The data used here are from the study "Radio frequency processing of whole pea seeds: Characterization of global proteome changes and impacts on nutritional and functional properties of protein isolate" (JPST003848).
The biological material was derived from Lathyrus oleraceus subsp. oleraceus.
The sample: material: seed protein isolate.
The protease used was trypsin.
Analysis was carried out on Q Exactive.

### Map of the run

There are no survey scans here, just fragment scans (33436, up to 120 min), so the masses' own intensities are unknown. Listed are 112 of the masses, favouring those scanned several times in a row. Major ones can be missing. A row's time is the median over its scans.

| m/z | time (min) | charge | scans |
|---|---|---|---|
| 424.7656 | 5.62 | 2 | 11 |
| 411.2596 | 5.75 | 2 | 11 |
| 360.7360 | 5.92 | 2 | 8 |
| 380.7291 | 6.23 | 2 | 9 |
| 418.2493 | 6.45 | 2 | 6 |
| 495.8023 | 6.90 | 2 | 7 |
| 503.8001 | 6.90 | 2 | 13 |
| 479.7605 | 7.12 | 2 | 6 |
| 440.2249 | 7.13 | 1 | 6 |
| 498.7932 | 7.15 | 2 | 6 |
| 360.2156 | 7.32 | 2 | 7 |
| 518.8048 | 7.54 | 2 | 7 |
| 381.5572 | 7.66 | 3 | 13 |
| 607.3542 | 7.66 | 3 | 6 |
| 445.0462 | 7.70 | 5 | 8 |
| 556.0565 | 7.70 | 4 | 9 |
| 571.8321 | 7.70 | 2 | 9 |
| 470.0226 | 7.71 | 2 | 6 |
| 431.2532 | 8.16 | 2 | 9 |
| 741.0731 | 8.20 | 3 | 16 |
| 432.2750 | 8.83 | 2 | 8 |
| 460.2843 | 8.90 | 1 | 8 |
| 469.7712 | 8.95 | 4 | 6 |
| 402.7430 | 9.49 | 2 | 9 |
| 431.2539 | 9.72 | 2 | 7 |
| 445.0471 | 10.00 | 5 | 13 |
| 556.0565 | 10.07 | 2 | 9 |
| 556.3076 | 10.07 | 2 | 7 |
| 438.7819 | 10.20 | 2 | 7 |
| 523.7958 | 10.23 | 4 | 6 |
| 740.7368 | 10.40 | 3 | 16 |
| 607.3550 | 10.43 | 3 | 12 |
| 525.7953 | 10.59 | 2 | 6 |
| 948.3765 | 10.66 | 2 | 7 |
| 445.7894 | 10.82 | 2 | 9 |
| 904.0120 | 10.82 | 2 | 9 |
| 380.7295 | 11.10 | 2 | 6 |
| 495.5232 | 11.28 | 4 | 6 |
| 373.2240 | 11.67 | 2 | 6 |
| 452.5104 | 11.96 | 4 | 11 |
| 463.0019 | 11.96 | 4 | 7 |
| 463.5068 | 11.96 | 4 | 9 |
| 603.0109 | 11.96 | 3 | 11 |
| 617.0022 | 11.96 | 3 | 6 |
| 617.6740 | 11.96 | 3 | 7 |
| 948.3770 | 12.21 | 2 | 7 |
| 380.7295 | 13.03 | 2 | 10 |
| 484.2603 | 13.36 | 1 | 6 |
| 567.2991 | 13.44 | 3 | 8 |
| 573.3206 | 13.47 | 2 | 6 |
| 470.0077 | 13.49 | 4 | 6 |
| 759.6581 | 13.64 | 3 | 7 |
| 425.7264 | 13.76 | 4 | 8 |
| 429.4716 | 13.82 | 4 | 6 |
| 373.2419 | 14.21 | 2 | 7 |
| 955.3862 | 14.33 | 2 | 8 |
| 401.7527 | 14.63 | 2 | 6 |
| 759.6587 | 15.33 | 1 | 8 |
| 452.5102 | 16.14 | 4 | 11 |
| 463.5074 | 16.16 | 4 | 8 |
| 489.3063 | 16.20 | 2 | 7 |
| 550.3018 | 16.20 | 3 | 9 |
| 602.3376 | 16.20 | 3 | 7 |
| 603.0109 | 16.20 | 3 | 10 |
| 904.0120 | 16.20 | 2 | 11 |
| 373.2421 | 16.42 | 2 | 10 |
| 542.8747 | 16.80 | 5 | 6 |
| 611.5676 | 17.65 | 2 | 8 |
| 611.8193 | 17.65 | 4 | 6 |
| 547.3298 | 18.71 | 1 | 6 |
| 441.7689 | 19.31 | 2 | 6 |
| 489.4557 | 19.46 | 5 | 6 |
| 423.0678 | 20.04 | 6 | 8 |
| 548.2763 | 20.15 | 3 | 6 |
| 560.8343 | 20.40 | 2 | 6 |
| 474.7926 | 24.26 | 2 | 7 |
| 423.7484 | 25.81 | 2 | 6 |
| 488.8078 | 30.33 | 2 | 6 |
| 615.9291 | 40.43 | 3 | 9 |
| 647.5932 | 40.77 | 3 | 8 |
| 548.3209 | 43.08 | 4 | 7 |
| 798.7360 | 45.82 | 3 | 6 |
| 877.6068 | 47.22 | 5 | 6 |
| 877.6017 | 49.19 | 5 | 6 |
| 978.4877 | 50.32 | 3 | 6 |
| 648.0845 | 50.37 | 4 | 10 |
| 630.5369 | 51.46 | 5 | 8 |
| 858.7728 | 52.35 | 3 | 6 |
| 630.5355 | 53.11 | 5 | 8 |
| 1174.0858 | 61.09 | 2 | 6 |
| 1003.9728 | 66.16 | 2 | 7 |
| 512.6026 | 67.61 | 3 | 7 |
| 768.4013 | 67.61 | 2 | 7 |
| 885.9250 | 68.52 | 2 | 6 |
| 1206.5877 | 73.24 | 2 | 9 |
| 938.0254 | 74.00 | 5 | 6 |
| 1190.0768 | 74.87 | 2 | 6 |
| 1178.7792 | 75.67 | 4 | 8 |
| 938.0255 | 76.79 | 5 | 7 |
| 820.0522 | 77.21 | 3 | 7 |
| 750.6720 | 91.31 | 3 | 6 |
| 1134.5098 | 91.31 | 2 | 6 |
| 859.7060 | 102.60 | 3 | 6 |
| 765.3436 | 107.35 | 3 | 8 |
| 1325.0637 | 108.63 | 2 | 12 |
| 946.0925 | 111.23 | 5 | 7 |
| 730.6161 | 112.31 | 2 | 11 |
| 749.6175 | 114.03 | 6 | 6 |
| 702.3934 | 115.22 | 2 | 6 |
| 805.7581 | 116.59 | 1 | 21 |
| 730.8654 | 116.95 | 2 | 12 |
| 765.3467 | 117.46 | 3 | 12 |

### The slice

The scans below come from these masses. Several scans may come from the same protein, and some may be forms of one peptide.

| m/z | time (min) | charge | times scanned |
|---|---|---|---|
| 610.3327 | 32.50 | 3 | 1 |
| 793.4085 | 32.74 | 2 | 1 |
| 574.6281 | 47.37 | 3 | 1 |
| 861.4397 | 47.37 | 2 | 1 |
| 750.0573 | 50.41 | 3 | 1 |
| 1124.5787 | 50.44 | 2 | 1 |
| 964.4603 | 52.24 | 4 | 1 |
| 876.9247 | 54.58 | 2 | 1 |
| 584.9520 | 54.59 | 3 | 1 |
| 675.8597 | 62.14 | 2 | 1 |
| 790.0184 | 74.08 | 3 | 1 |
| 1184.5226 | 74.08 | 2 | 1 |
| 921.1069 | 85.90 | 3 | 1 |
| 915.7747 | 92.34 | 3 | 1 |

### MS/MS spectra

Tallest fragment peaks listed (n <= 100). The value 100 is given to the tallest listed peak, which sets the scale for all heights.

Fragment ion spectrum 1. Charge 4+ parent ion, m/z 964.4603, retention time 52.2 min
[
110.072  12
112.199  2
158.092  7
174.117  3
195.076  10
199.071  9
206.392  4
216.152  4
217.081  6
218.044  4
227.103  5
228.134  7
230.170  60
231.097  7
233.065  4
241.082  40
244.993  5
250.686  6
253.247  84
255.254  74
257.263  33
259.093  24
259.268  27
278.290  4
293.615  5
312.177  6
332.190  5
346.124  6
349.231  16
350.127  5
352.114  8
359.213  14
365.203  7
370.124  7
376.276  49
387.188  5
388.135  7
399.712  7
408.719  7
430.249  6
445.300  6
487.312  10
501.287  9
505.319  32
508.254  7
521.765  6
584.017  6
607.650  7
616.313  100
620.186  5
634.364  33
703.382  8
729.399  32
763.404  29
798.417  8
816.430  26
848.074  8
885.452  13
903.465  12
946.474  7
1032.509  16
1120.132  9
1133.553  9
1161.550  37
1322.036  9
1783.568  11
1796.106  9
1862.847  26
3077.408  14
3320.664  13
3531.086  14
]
Sequences that fit:
- (+229.16)-EAADISSEEVQISK(+229.16)EEGGEEEEEEEEEK(+229.16) [90%]
Annotation: 230.170 is whole tag, 346.124 is internal-SEE, 359.213 is b1, 370.124 is internal-EEE-H2O, 376.276 is y1, 387.188 is internal-ADIS, 388.135 is internal-EEE, 430.249 is b2, 487.312 is y2-H2O, 501.287 is b3, 505.319 is y2, 616.313 is b4, 634.364 is y3, 703.382 is internal-SK(+229.16)EE, 729.399 is b5, 763.404 is y4, 798.417 is b6-H2O, 816.430 is b6, 885.452 is b7-H2O, 903.465 is b7, 1032.509 is b8, 1133.553 is a9, 1161.550 is b9

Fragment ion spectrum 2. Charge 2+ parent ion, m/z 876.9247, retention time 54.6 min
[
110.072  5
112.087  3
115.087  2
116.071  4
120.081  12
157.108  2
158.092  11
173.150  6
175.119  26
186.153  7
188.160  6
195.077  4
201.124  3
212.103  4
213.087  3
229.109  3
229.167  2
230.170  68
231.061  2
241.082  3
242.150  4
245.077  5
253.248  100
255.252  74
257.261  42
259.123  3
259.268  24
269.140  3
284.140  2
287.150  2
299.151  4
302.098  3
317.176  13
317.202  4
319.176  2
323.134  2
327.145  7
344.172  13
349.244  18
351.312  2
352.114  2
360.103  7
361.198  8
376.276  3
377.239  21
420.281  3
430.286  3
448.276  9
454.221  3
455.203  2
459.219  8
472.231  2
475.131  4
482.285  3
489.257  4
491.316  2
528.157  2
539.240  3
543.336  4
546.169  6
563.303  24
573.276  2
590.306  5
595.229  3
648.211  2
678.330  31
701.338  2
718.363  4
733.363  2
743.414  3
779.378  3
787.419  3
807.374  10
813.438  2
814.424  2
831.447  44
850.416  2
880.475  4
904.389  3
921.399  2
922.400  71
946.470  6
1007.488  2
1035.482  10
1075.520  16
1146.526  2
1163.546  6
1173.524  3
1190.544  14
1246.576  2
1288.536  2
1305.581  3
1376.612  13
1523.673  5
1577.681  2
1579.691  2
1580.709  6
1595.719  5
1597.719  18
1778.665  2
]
Sequences that fit:
- (+229.16)-FADDEDLQTQWR [99%]
Annotation: 112.087 is immonium R-NH3, 120.081 is immonium F, 157.108 is y1-H2O, 158.092 is y1-NH3, 175.119 is y1, 230.170 is whole tag, 231.061 is internal-DD, 242.150 is internal-LQ, 245.077 is internal-DE, 302.098 is internal-ADD, 344.172 is y2-NH3, 349.244 is a1, 360.103 is internal-DDE, 361.198 is y2, 377.239 is b1, 420.281 is a2, 448.276 is b2, 472.231 is y3-NH3, 475.131 is internal-DDED, 489.257 is y3, 563.303 is b3, 573.276 is y4-NH3, 590.306 is y4, 678.330 is b4, 701.338 is y5-NH3, 718.363 is y5, 779.378 is a5, 807.374 is b5, 813.438 is y6-H2O, 814.424 is y6-NH3, 831.447 is y6, 904.389 is b6-H2O, 922.400 is b6, 946.470 is y7, 1007.488 is a7, 1035.482 is b7, 1075.520 is y8, 1146.526 is b8-NH3, 1163.546 is b8, 1173.524 is y9-NH3, 1190.544 is y9, 1246.576 is b9-H2O, 1288.536 is y10-NH3, 1305.581 is y10, 1376.612 is y11

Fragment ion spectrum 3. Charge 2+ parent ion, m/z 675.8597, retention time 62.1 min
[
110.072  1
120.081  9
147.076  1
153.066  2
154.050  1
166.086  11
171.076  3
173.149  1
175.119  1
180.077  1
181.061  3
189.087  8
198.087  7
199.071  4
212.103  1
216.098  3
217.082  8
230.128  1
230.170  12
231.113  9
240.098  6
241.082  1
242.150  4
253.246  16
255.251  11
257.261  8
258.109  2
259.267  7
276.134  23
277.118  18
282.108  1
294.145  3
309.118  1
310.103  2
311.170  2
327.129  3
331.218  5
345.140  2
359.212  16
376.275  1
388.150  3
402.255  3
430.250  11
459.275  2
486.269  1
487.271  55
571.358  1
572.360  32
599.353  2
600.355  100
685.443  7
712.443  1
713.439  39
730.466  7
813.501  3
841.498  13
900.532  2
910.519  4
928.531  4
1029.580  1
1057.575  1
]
Sequences that fit:
- (+229.16)-EAGLLQSEQF [99%]
Annotation: 120.081 is immonium F, 166.086 is y1, 189.087 is internal-SE-CO, 198.087 is internal-QS-H2O, 199.071 is internal-SE-H2O, 216.098 is internal-QS, 217.082 is internal-SE, 230.170 is whole tag, 240.098 is internal-EQ-H2O, 242.150 is internal-LQ, 258.109 is internal-EQ, 276.134 is y2-H2O, 277.118 is y2-NH3, 294.145 is y2, 327.129 is internal-QSE-H2O, 331.218 is a1, 345.140 is internal-QSE, 359.212 is b1, 402.255 is a2, 430.250 is b2, 459.275 is a3, 487.271 is b3, 572.360 is a4, 600.355 is b4, 685.443 is a5, 713.439 is b5, 813.501 is a6, 841.498 is b6, 900.532 is a7, 910.519 is b7-H2O, 928.531 is b7, 1029.580 is a8, 1057.575 is b8

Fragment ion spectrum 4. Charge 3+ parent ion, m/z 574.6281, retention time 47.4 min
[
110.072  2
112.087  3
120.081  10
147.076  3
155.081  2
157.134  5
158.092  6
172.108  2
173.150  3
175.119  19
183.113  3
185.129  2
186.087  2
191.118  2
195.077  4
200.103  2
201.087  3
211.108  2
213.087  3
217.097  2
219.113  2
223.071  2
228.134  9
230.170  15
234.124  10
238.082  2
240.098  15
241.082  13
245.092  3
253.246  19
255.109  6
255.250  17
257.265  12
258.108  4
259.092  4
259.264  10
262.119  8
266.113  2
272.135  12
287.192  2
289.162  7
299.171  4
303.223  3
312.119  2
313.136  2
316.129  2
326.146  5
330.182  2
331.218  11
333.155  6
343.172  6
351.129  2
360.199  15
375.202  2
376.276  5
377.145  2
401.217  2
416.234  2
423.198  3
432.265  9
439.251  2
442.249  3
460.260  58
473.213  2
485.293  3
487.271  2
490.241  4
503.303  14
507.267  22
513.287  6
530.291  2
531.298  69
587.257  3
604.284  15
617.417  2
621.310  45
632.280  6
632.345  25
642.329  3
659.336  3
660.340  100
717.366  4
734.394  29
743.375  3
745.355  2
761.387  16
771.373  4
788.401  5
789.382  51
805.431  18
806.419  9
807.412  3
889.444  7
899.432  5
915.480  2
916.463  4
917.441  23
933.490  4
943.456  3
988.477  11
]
Sequences that fit:
- (+229.16)-TEAEEQALNFANR [99%]
Annotation: 112.087 is immonium R-NH3, 120.081 is immonium F, 157.134 is internal-AL-CO, 158.092 is y1-NH3, 172.108 is internal-QA-CO, 175.119 is y1, 185.129 is internal-AL, 186.087 is internal-AN, 191.118 is internal-FA-CO, 200.103 is internal-QA, 201.087 is internal-EA, 219.113 is internal-FA, 228.134 is internal-LN, 230.170 is whole tag, 234.124 is internal-NF-CO, 240.098 is internal-EQ-H2O, 241.082 is internal-EE-H2O, 258.108 is internal-EQ, 259.092 is internal-EE, 262.119 is internal-NF, 272.135 is y2-NH3, 289.162 is y2, 299.171 is internal-ALN, 303.223 is a1, 331.218 is b1, 333.155 is internal-NFA, 343.172 is y3-NH3, 360.199 is y3, 375.202 is internal-LNF, 432.265 is a2, 442.249 is b2-H2O, 460.260 is b2, 490.241 is y4-NH3, 503.303 is a3, 507.267 is y4, 513.287 is b3-H2O, 531.298 is b3, 604.284 is y5-NH3, 621.310 is y5, 632.345 is a4, 642.329 is b4-H2O, 660.340 is b4, 717.366 is y6-NH3, 734.394 is y6, 761.387 is a5, 771.373 is b5-H2O, 788.401 is y7-NH3, 789.382 is b5, 805.431 is y7, 889.444 is a6, 899.432 is b6-H2O, 916.463 is y8-NH3, 917.441 is b6, 933.490 is y8, 988.477 is b7

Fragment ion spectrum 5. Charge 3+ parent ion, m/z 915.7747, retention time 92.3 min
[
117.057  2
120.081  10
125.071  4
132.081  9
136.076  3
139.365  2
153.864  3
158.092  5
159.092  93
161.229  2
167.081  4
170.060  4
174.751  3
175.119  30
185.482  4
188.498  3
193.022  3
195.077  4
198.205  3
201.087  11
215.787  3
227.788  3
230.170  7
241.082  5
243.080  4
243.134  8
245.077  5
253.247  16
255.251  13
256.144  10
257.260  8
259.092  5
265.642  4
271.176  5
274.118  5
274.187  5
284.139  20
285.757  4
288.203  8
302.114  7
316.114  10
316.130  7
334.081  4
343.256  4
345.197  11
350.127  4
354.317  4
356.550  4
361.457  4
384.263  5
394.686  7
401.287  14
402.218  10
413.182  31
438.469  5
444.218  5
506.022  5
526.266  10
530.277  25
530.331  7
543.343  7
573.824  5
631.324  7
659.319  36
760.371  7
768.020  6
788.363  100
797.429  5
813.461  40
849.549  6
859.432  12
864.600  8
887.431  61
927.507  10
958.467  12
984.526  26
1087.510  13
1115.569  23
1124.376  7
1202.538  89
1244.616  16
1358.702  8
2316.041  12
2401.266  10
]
Sequences that fit:
- (+229.16)-DGQEEVAEDWLEMGNPWEIIR [99%]
Annotation: 158.092 is y1-NH3, 159.092 is immonium W, 175.119 is y1, 201.087 is internal-AE, 230.170 is whole tag, 241.082 is internal-EE-H2O, 243.134 is internal-LE, 245.077 is internal-ED, 256.144 is internal-PW-CO, 259.092 is internal-EE, 271.176 is y2-NH3, 274.118 is internal-DW-CO, 284.139 is internal-PW, 288.203 is y2, 302.114 is internal-DW, 316.114 is internal-AED, 316.130 is internal-WE, 345.197 is b1, 384.263 is y3-NH3, 401.287 is y3, 402.218 is b2, 413.182 is internal-PWE, 526.266 is internal-PWEI, 530.277 is b3, 530.331 is y4, 631.324 is a4, 659.319 is b4, 760.371 is a5, 788.363 is b5, 813.461 is y6, 859.432 is a6, 887.431 is b6, 927.507 is y7, 958.467 is b7, 984.526 is y8, 1087.510 is b8, 1115.569 is y9, 1202.538 is b9, 1244.616 is y10

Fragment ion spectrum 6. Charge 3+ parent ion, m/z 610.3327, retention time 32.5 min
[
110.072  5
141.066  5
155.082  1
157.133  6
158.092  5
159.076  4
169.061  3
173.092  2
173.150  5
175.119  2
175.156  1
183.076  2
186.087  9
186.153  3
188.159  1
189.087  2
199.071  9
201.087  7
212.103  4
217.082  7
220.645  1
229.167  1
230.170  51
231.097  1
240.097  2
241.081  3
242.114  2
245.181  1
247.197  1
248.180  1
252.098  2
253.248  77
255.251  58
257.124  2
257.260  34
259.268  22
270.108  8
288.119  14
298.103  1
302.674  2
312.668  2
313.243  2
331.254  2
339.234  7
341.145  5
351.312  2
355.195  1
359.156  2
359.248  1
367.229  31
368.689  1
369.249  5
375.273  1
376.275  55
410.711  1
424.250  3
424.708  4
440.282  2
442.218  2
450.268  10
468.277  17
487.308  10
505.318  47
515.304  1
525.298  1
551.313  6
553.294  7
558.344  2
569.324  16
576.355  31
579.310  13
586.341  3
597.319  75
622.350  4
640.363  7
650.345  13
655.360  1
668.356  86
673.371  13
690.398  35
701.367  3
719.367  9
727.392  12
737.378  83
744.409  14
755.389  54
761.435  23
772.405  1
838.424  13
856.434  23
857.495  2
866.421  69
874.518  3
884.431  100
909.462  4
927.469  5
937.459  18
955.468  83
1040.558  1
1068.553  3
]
Sequences that fit:
- (+229.16)-HTEASEALANAEK(+229.16) [99%]
Annotation: 110.072 is immonium H, 141.066 is internal-AS-H2O, 158.092 is internal-AN-CO, 159.076 is internal-AS, 173.092 is internal-EA-CO, 183.076 is internal-EA-H2O, 186.087 is internal-AN, 189.087 is internal-SE-CO, 199.071 is internal-SE-H2O, 201.087 is internal-EA, 217.082 is internal-SE, 230.170 is whole tag, 231.097 is internal-TE, 257.124 is internal-ANA, 270.108 is internal-EAS-H2O, 288.119 is internal-EAS, 339.234 is a1, 359.156 is internal-ASEA, 359.248 is y1-NH3, 367.229 is b1, 376.275 is y1, 440.282 is a2, 450.268 is b2-H2O, 468.277 is b2, 487.308 is y2-H2O, 505.318 is y2, 558.344 is y3-H2O, 569.324 is a3, 576.355 is y3, 579.310 is b3-H2O, 597.319 is b3, 640.363 is a4, 650.345 is b4-H2O, 668.356 is b4, 673.371 is y4-NH3, 690.398 is y4, 727.392 is a5, 737.378 is b5-H2O, 744.409 is y5-NH3, 755.389 is b5, 761.435 is y5, 856.434 is a6, 857.495 is y6-NH3, 866.421 is b6-H2O, 874.518 is y6, 884.431 is b6, 927.469 is a7, 937.459 is b7-H2O, 955.468 is b7, 1040.558 is a8, 1068.553 is b8

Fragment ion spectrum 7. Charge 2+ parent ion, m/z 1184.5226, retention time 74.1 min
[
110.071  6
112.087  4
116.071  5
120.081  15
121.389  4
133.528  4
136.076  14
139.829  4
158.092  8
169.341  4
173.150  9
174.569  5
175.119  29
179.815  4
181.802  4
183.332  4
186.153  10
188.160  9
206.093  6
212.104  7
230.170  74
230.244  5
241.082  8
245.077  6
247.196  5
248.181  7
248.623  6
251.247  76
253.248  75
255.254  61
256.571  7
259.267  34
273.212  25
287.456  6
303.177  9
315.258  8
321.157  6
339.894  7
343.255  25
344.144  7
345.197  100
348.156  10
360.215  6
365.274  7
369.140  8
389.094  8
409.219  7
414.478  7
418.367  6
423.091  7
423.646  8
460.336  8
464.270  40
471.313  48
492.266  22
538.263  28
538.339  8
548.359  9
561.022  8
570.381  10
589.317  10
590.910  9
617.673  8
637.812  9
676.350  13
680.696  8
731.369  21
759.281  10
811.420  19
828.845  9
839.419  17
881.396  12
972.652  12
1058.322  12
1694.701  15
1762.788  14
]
Sequences that fit:
- [+229.1629]-DFPSYLEC[+45.9877]QEEVDEAYR [90%]
Annotation: 112.087 is immonium R-NH3, 120.081 is immonium F, 136.076 is immonium Y, 158.092 is y1-NH3, 175.119 is y1, 230.170 is whole tag, 321.157 is y2-NH3, 344.144 is internal-EVD, 345.197 is b1, 348.156 is internal-PSY, 409.219 is y3, 464.270 is a2, 492.266 is b2, 538.263 is y4, 589.317 is b3, 676.350 is b4, 811.420 is a5, 839.419 is b5, 881.396 is y7

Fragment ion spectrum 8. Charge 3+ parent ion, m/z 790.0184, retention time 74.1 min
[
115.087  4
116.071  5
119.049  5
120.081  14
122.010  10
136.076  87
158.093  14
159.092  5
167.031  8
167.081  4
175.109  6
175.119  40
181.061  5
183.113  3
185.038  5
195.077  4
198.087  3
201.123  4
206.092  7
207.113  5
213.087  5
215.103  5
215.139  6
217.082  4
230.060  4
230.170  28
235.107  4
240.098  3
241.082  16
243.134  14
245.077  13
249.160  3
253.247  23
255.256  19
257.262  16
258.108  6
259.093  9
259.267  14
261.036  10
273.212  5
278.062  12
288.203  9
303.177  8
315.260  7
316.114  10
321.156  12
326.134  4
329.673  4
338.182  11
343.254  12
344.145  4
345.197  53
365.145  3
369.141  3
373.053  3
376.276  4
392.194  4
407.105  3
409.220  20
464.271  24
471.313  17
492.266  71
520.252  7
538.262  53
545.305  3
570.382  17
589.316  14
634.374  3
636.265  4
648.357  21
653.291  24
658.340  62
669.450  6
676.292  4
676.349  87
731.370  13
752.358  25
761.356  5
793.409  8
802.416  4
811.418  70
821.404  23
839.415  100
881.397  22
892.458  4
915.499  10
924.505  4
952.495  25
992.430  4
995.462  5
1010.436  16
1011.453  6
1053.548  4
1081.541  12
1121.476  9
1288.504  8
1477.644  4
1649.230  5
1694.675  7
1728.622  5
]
The same neutral mass as scan 7, in a different charge state and at about the same time. Recurring here: scan 7's b2, b3, b4, b5, y1, y3, y4 and y7.
Sequences that fit:
- [+229.1629]-DFPSYLEC[+45.9877]QEEVDEAYR [90%]
Annotation: 120.081 is immonium F, 136.076 is immonium Y, 158.093 is y1-NH3, 175.119 is y1, 207.113 is internal-AY-CO, 215.103 is internal-VD, 215.139 is internal-LE-CO, 217.082 is internal-DE-CO, 230.170 is whole tag, 235.107 is internal-AY, 240.098 is internal-QE-H2O, 241.082 is internal-EE-H2O, 243.134 is internal-LE, 245.077 is internal-DE, 258.108 is internal-QE, 259.093 is internal-EE, 278.062 is internal-C[+45.9877]Q, 316.114 is internal-DEA, 321.156 is y2-NH3, 326.134 is internal-EVD-H2O, 338.182 is y2, 344.145 is internal-EVD, 345.197 is b1, 392.194 is y3-NH3, 407.105 is internal-EC[+45.9877]Q, 409.220 is y3, 464.271 is a2, 492.266 is b2, 520.252 is y4-H2O, 538.262 is y4, 589.316 is b3, 636.265 is y5-NH3, 648.357 is a4, 653.291 is y5, 658.340 is b4-H2O, 676.349 is b4, 752.358 is y6, 811.418 is a5, 821.404 is b5-H2O, 839.415 is b5, 881.397 is y7, 924.505 is a6, 952.495 is b6, 992.430 is y8-H2O, 1010.436 is y8, 1053.548 is a7, 1081.541 is b7, 1121.476 is y9-NH3

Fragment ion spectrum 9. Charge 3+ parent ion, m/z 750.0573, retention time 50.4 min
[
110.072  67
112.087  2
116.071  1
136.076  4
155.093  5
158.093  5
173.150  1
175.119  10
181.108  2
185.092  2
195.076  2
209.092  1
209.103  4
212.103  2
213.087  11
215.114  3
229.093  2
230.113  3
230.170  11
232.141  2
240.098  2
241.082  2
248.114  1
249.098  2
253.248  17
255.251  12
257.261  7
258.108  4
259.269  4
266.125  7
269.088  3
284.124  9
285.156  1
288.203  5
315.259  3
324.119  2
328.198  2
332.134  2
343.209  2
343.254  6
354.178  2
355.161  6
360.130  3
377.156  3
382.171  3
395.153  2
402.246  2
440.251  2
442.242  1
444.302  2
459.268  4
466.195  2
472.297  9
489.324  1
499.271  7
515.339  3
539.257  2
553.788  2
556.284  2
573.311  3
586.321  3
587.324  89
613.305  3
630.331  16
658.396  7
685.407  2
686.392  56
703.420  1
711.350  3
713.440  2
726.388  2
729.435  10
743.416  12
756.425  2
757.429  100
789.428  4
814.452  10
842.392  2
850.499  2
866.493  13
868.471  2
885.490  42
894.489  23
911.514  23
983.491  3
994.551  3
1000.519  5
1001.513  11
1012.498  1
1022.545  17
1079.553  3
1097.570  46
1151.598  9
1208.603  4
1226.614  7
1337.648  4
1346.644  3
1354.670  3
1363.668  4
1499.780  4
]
Sequences that fit:
- (+229.16)-LEDVAHQEPDAALGNGGLGR [99%]
Annotation: 110.072 is immonium H, 112.087 is immonium R-NH3, 158.093 is y1-NH3, 175.119 is y1, 181.108 is internal-AH-CO, 185.092 is internal-PD-CO, 209.103 is internal-AH, 213.087 is internal-PD, 215.114 is y2-NH3, 229.093 is internal-GNG, 230.113 is internal-QE-CO, 230.170 is whole tag, 232.141 is y2, 240.098 is internal-QE-H2O, 258.108 is internal-QE, 266.125 is internal-HQ, 284.124 is internal-PDA, 285.156 is internal-LGN, 315.259 is a1, 328.198 is y3-NH3, 343.254 is b1, 355.161 is internal-QEP, 402.246 is y4, 442.242 is y5-NH3, 444.302 is a2, 459.268 is y5, 472.297 is b2, 556.284 is y6-NH3, 573.311 is y6, 587.324 is b3, 613.305 is y7-NH3, 630.331 is y7, 658.396 is a4, 686.392 is b4, 726.388 is y8-NH3, 729.435 is a5, 743.416 is y8, 757.429 is b5, 814.452 is y9, 866.493 is a6, 868.471 is y10-NH3, 885.490 is y10, 894.489 is b6, 983.491 is y11-NH3, 994.551 is a7, 1000.519 is y11, 1022.545 is b7, 1079.553 is y12-H2O, 1097.570 is y12, 1151.598 is b8, 1208.603 is y13-H2O, 1226.614 is y13, 1337.648 is y14-NH3, 1346.644 is b10-NH3, 1354.670 is y14, 1363.668 is b10

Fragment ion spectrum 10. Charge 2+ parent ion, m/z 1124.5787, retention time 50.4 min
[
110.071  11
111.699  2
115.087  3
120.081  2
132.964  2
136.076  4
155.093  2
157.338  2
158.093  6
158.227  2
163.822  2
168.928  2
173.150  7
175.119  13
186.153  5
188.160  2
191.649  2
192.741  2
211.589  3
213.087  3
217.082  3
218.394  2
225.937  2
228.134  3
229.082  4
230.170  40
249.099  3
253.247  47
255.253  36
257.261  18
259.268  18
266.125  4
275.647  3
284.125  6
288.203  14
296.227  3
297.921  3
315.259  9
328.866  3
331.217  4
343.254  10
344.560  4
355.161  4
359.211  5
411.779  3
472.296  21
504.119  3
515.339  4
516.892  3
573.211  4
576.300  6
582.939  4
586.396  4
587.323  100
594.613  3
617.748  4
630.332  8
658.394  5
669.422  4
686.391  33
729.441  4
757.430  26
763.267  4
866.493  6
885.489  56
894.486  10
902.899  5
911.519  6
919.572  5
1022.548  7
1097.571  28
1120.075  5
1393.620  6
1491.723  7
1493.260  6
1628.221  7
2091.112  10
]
Same neutral mass as scan 9, in a different charge state and at about the same time. Recurring here: scan 9's b4, b5, b6, b7, y1, y7, y10 and y12.
Sequences that fit:
- (+229.16)-LEDVAHQEPDAALGNGGLGR [99%]
Annotation: 110.071 is immonium H, 158.093 is y1-NH3, 175.119 is y1, 213.087 is internal-PD, 228.134 is internal-GGL, 230.170 is whole tag, 266.125 is internal-HQ, 284.125 is internal-PDA, 315.259 is a1, 343.254 is b1, 355.161 is internal-QEP, 472.296 is b2, 587.323 is b3, 630.332 is y7, 658.394 is a4, 686.391 is b4, 757.430 is b5, 866.493 is a6, 885.489 is y10, 894.486 is b6, 1022.548 is b7, 1097.571 is y12, 1491.723 is y15

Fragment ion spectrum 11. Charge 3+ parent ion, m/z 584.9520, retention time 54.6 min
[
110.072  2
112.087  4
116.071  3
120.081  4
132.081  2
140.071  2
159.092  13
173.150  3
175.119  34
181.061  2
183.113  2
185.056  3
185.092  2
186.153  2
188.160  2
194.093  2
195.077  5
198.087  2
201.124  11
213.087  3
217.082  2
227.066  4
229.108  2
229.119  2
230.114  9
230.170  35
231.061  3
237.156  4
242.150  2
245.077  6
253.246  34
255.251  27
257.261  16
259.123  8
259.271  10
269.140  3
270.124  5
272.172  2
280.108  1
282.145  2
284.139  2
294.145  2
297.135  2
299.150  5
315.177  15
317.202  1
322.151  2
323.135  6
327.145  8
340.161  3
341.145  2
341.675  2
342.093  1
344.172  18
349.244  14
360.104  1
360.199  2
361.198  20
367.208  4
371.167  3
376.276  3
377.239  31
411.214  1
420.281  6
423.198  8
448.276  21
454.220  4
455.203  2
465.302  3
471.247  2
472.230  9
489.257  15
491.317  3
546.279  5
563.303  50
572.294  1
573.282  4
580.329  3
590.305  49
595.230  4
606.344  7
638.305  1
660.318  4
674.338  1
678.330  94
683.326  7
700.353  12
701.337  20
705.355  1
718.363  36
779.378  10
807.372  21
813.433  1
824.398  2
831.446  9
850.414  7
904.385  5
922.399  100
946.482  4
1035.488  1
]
The same neutral mass as scan 2, at another charge and at about the same time. Recurring here: that scan's b7, y1, y2, y3, y4, y5, y6 and y7.
Sequences that fit:
- (+229.16)-FADDEDLQTQWR [99%]
Annotation: 112.087 is immonium R-NH3, 120.081 is immonium F, 159.092 is immonium W, 175.119 is y1, 201.124 is internal-DL-CO, 217.082 is internal-DE-CO, 227.066 is internal-DE-H2O, 229.119 is internal-DL, 230.114 is internal-QT, 230.170 is whole tag, 231.061 is internal-DD, 242.150 is internal-LQ, 245.077 is internal-DE, 342.093 is internal-DDE-H2O, 344.172 is y2-NH3, 349.244 is a1, 360.104 is internal-DDE, 361.198 is y2, 377.239 is b1, 420.281 is a2, 448.276 is b2, 471.247 is y3-H2O, 472.230 is y3-NH3, 489.257 is y3, 563.303 is b3, 572.294 is y4-H2O, 573.282 is y4-NH3, 590.305 is y4, 660.318 is b4-H2O, 678.330 is b4, 700.353 is y5-H2O, 701.337 is y5-NH3, 718.363 is y5, 779.378 is a5, 807.372 is b5, 813.433 is y6-H2O, 831.446 is y6, 904.385 is b6-H2O, 922.399 is b6, 946.482 is y7, 1035.488 is b7

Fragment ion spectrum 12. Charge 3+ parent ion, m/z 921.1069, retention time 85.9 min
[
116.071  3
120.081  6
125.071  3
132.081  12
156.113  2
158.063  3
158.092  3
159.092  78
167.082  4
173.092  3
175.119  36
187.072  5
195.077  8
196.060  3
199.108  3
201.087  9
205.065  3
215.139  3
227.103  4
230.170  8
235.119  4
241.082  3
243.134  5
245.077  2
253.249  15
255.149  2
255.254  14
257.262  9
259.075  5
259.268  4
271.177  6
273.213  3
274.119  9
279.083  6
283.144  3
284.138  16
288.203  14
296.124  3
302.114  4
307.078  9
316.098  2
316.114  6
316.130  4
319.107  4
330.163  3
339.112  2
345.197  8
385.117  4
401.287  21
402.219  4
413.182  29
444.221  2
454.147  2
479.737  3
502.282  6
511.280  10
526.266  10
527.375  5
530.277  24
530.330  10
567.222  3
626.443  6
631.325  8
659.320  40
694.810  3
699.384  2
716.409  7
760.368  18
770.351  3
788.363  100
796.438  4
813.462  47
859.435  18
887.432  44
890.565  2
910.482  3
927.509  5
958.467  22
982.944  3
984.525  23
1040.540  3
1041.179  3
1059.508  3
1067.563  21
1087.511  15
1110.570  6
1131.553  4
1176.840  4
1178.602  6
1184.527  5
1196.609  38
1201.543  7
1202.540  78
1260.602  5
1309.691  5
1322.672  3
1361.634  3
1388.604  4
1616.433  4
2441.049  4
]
Relative to scan 5, the neutral mass is about 16.00 Da heavier. The peaks in common include that scan's b9, y1, y2, y3, y4, y6, y7 and y8. Moved by the same mass: that scan's y9 to 1131.553, y10 to 1260.602.
Sequences that fit:
- (+229.16)-DGQEEVAEDWLEM(+15.99)GNPWEIIR [99%]
Annotation: 158.092 is y1-NH3, 159.092 is immonium W, 173.092 is internal-AE-CO, 175.119 is y1, 201.087 is internal-AE, 205.065 is internal-M(+15.99)G, 215.139 is internal-LE-CO, 230.170 is whole tag, 243.134 is internal-LE, 245.077 is internal-ED, 271.177 is y2-NH3, 274.119 is internal-DW-CO, 284.138 is internal-PW, 288.203 is y2, 302.114 is internal-DW, 316.114 is internal-AED, 316.130 is internal-WE, 319.107 is internal-M(+15.99)GN, 345.197 is b1, 401.287 is y3, 402.219 is b2, 413.182 is internal-PWE, 502.282 is a3, 526.266 is internal-PWEI, 530.277 is b3, 530.330 is y4, 631.325 is a4, 659.320 is b4, 699.384 is y5-NH3, 716.409 is y5, 760.368 is a5, 770.351 is b5-H2O, 788.363 is b5, 796.438 is y6-NH3, 813.462 is y6, 859.435 is a6, 887.432 is b6, 910.482 is y7-NH3, 927.509 is y7, 958.467 is b7, 984.525 is y8, 1067.563 is y9-CH4SO, 1087.511 is b8, 1131.553 is y9, 1184.527 is b9-H2O, 1196.609 is y10-CH4SO, 1202.540 is b9, 1260.602 is y10, 1309.691 is y11-CH4SO

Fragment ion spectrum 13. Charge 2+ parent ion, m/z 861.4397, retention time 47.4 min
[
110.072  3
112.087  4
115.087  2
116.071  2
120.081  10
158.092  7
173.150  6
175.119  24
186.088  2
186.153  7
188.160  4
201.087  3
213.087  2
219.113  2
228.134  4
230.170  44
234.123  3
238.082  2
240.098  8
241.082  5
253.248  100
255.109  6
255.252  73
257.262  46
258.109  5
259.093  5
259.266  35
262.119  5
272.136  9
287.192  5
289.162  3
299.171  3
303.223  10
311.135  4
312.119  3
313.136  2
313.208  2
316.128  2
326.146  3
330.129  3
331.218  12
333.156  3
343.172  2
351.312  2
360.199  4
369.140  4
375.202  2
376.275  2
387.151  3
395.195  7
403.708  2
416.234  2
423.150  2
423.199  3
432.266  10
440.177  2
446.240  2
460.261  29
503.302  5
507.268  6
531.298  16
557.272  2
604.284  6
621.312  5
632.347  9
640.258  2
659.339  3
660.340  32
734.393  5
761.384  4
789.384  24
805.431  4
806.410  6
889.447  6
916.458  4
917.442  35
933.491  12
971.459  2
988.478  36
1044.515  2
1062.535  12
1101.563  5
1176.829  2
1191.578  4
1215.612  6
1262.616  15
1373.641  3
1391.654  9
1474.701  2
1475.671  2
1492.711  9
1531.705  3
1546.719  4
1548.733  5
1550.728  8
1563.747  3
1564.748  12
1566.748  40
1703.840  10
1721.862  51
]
The same neutral mass as scan 4, in a different charge state and at about the same time. The peaks in common include scan 4's y1, y2, y3, y4, y5, y6, y7 and y8.
Sequences that fit:
- (+229.16)-TEAEEQALNFANR [99%]
Annotation: 112.087 is immonium R-NH3, 120.081 is immonium F, 158.092 is y1-NH3, 175.119 is y1, 230.170 is whole tag, 272.136 is y2-NH3, 289.162 is y2, 299.171 is internal-ALN, 303.223 is a1, 312.119 is internal-EAE-H2O, 330.129 is internal-EAE, 331.218 is b1, 333.156 is internal-NFA, 343.172 is y3-NH3, 360.199 is y3, 369.140 is internal-EEQ-H2O, 375.202 is internal-LNF, 387.151 is internal-EEQ, 432.266 is a2, 446.240 is internal-ALNF, 460.261 is b2, 503.302 is a3, 507.268 is y4, 531.298 is b3, 604.284 is y5-NH3, 621.312 is y5, 632.347 is a4, 660.340 is b4, 734.393 is y6, 761.384 is a5, 789.384 is b5, 805.431 is y7, 889.447 is a6, 916.458 is y8-NH3, 917.442 is b6, 933.491 is y8, 971.459 is b7-NH3, 988.478 is b7, 1044.515 is y9-H2O, 1062.535 is y9, 1101.563 is b8, 1191.578 is y10, 1215.612 is b9, 1262.616 is y11, 1373.641 is y12-H2O, 1391.654 is y12, 1721.862 is precursor

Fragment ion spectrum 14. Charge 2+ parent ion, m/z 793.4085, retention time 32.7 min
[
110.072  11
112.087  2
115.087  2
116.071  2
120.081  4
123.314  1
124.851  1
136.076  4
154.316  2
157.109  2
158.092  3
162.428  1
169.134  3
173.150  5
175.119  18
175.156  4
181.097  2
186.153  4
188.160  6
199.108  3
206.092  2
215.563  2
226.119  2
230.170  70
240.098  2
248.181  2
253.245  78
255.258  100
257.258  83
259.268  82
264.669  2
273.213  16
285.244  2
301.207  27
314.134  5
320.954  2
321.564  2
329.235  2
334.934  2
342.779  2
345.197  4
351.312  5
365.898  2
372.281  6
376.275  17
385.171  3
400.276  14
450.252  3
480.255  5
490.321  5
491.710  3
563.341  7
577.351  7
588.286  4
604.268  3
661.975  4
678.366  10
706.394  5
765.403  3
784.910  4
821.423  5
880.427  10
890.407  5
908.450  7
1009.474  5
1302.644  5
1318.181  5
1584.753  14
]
Sequences that fit:
- (+229.16)-AVYDSDESNK(+229.16) [99%]
Annotation: 136.076 is immonium Y, 230.170 is whole tag, 273.213 is a1, 301.207 is b1, 372.281 is a2, 376.275 is y1, 400.276 is b2, 490.321 is y2, 563.341 is b3, 577.351 is y3, 678.366 is b4, 706.394 is y4, 765.403 is b5, 821.423 is y5, 880.427 is b6, 908.450 is y6, 1009.474 is b7

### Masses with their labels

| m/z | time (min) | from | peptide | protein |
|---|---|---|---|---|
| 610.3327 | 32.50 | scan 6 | (+229.16)-HTEASEALANAEK(+229.16) | Alpha-1,4 glucan phosphorylase (A0A9D5BFS4) |
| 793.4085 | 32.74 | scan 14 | (+229.16)-AVYDSDESNK(+229.16) | Oil body-associated protein 2A (A0A9D5BQ22) |
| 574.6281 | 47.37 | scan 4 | (+229.16)-TEAEEQALNFANR | NAD-dependent epimerase/dehydratase domain-containing protein (A0A9D4VZ76) |
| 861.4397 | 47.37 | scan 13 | (+229.16)-TEAEEQALNFANR | NAD-dependent epimerase/dehydratase domain-containing protein (A0A9D4VZ76) |
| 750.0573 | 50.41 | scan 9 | (+229.16)-LEDVAHQEPDAALGNGGLGR | Alpha-1,4 glucan phosphorylase (A0A9D5BFS4) |
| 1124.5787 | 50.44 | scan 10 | (+229.16)-LEDVAHQEPDAALGNGGLGR | Alpha-1,4 glucan phosphorylase (A0A9D5BFS4) |
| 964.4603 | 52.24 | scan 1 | (+229.16)-EAADISSEEVQISK(+229.16)EEGGEEEEEEEEEK(+229.16) | Alpha-1,4 glucan phosphorylase (A0A9D5BFS4) |
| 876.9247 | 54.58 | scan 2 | (+229.16)-FADDEDLQTQWR | Alpha-1,4 glucan phosphorylase (A0A9D5BFS4) |
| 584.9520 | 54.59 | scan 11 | (+229.16)-FADDEDLQTQWR | Alpha-1,4 glucan phosphorylase (A0A9D5BFS4) |
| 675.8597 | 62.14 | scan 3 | (+229.16)-EAGLLQSEQF | NAD-dependent epimerase/dehydratase domain-containing protein (A0A9D4VZ76) |
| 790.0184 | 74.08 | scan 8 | [+229.1629]-DFPSYLEC[+45.9877]QEEVDEAYR | Alpha-1,4 glucan phosphorylase (A0A9D5BFS4) |
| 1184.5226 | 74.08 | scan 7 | [+229.1629]-DFPSYLEC[+45.9877]QEEVDEAYR | Alpha-1,4 glucan phosphorylase (A0A9D5BFS4) |
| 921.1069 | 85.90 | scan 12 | (+229.16)-DGQEEVAEDWLEM(+15.99)GNPWEIIR | Alpha-1,4 glucan phosphorylase (A0A9D5BFS4) |
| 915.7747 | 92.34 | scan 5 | (+229.16)-DGQEEVAEDWLEMGNPWEIIR | Alpha-1,4 glucan phosphorylase (A0A9D5BFS4) |

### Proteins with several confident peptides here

- Scans 1, 2, 5, 6, 7, 8, 9, 10, 11 and 12: 6 peptides of Alpha-1,4 glucan phosphorylase (KIW84_011729, A0A9D5BFS4). These scans cover residues 189-208, 243-263, 334-346, 521-548, 681-692 and 938-954 of its 995 residues.
- Scans 3, 4 and 13: 2 peptides of NAD-dependent epimerase/dehydratase domain-containing protein (KIW84_076980, A0A9D4VZ76). These scans cover residues 169-181 and 315-324 of its 324 residues.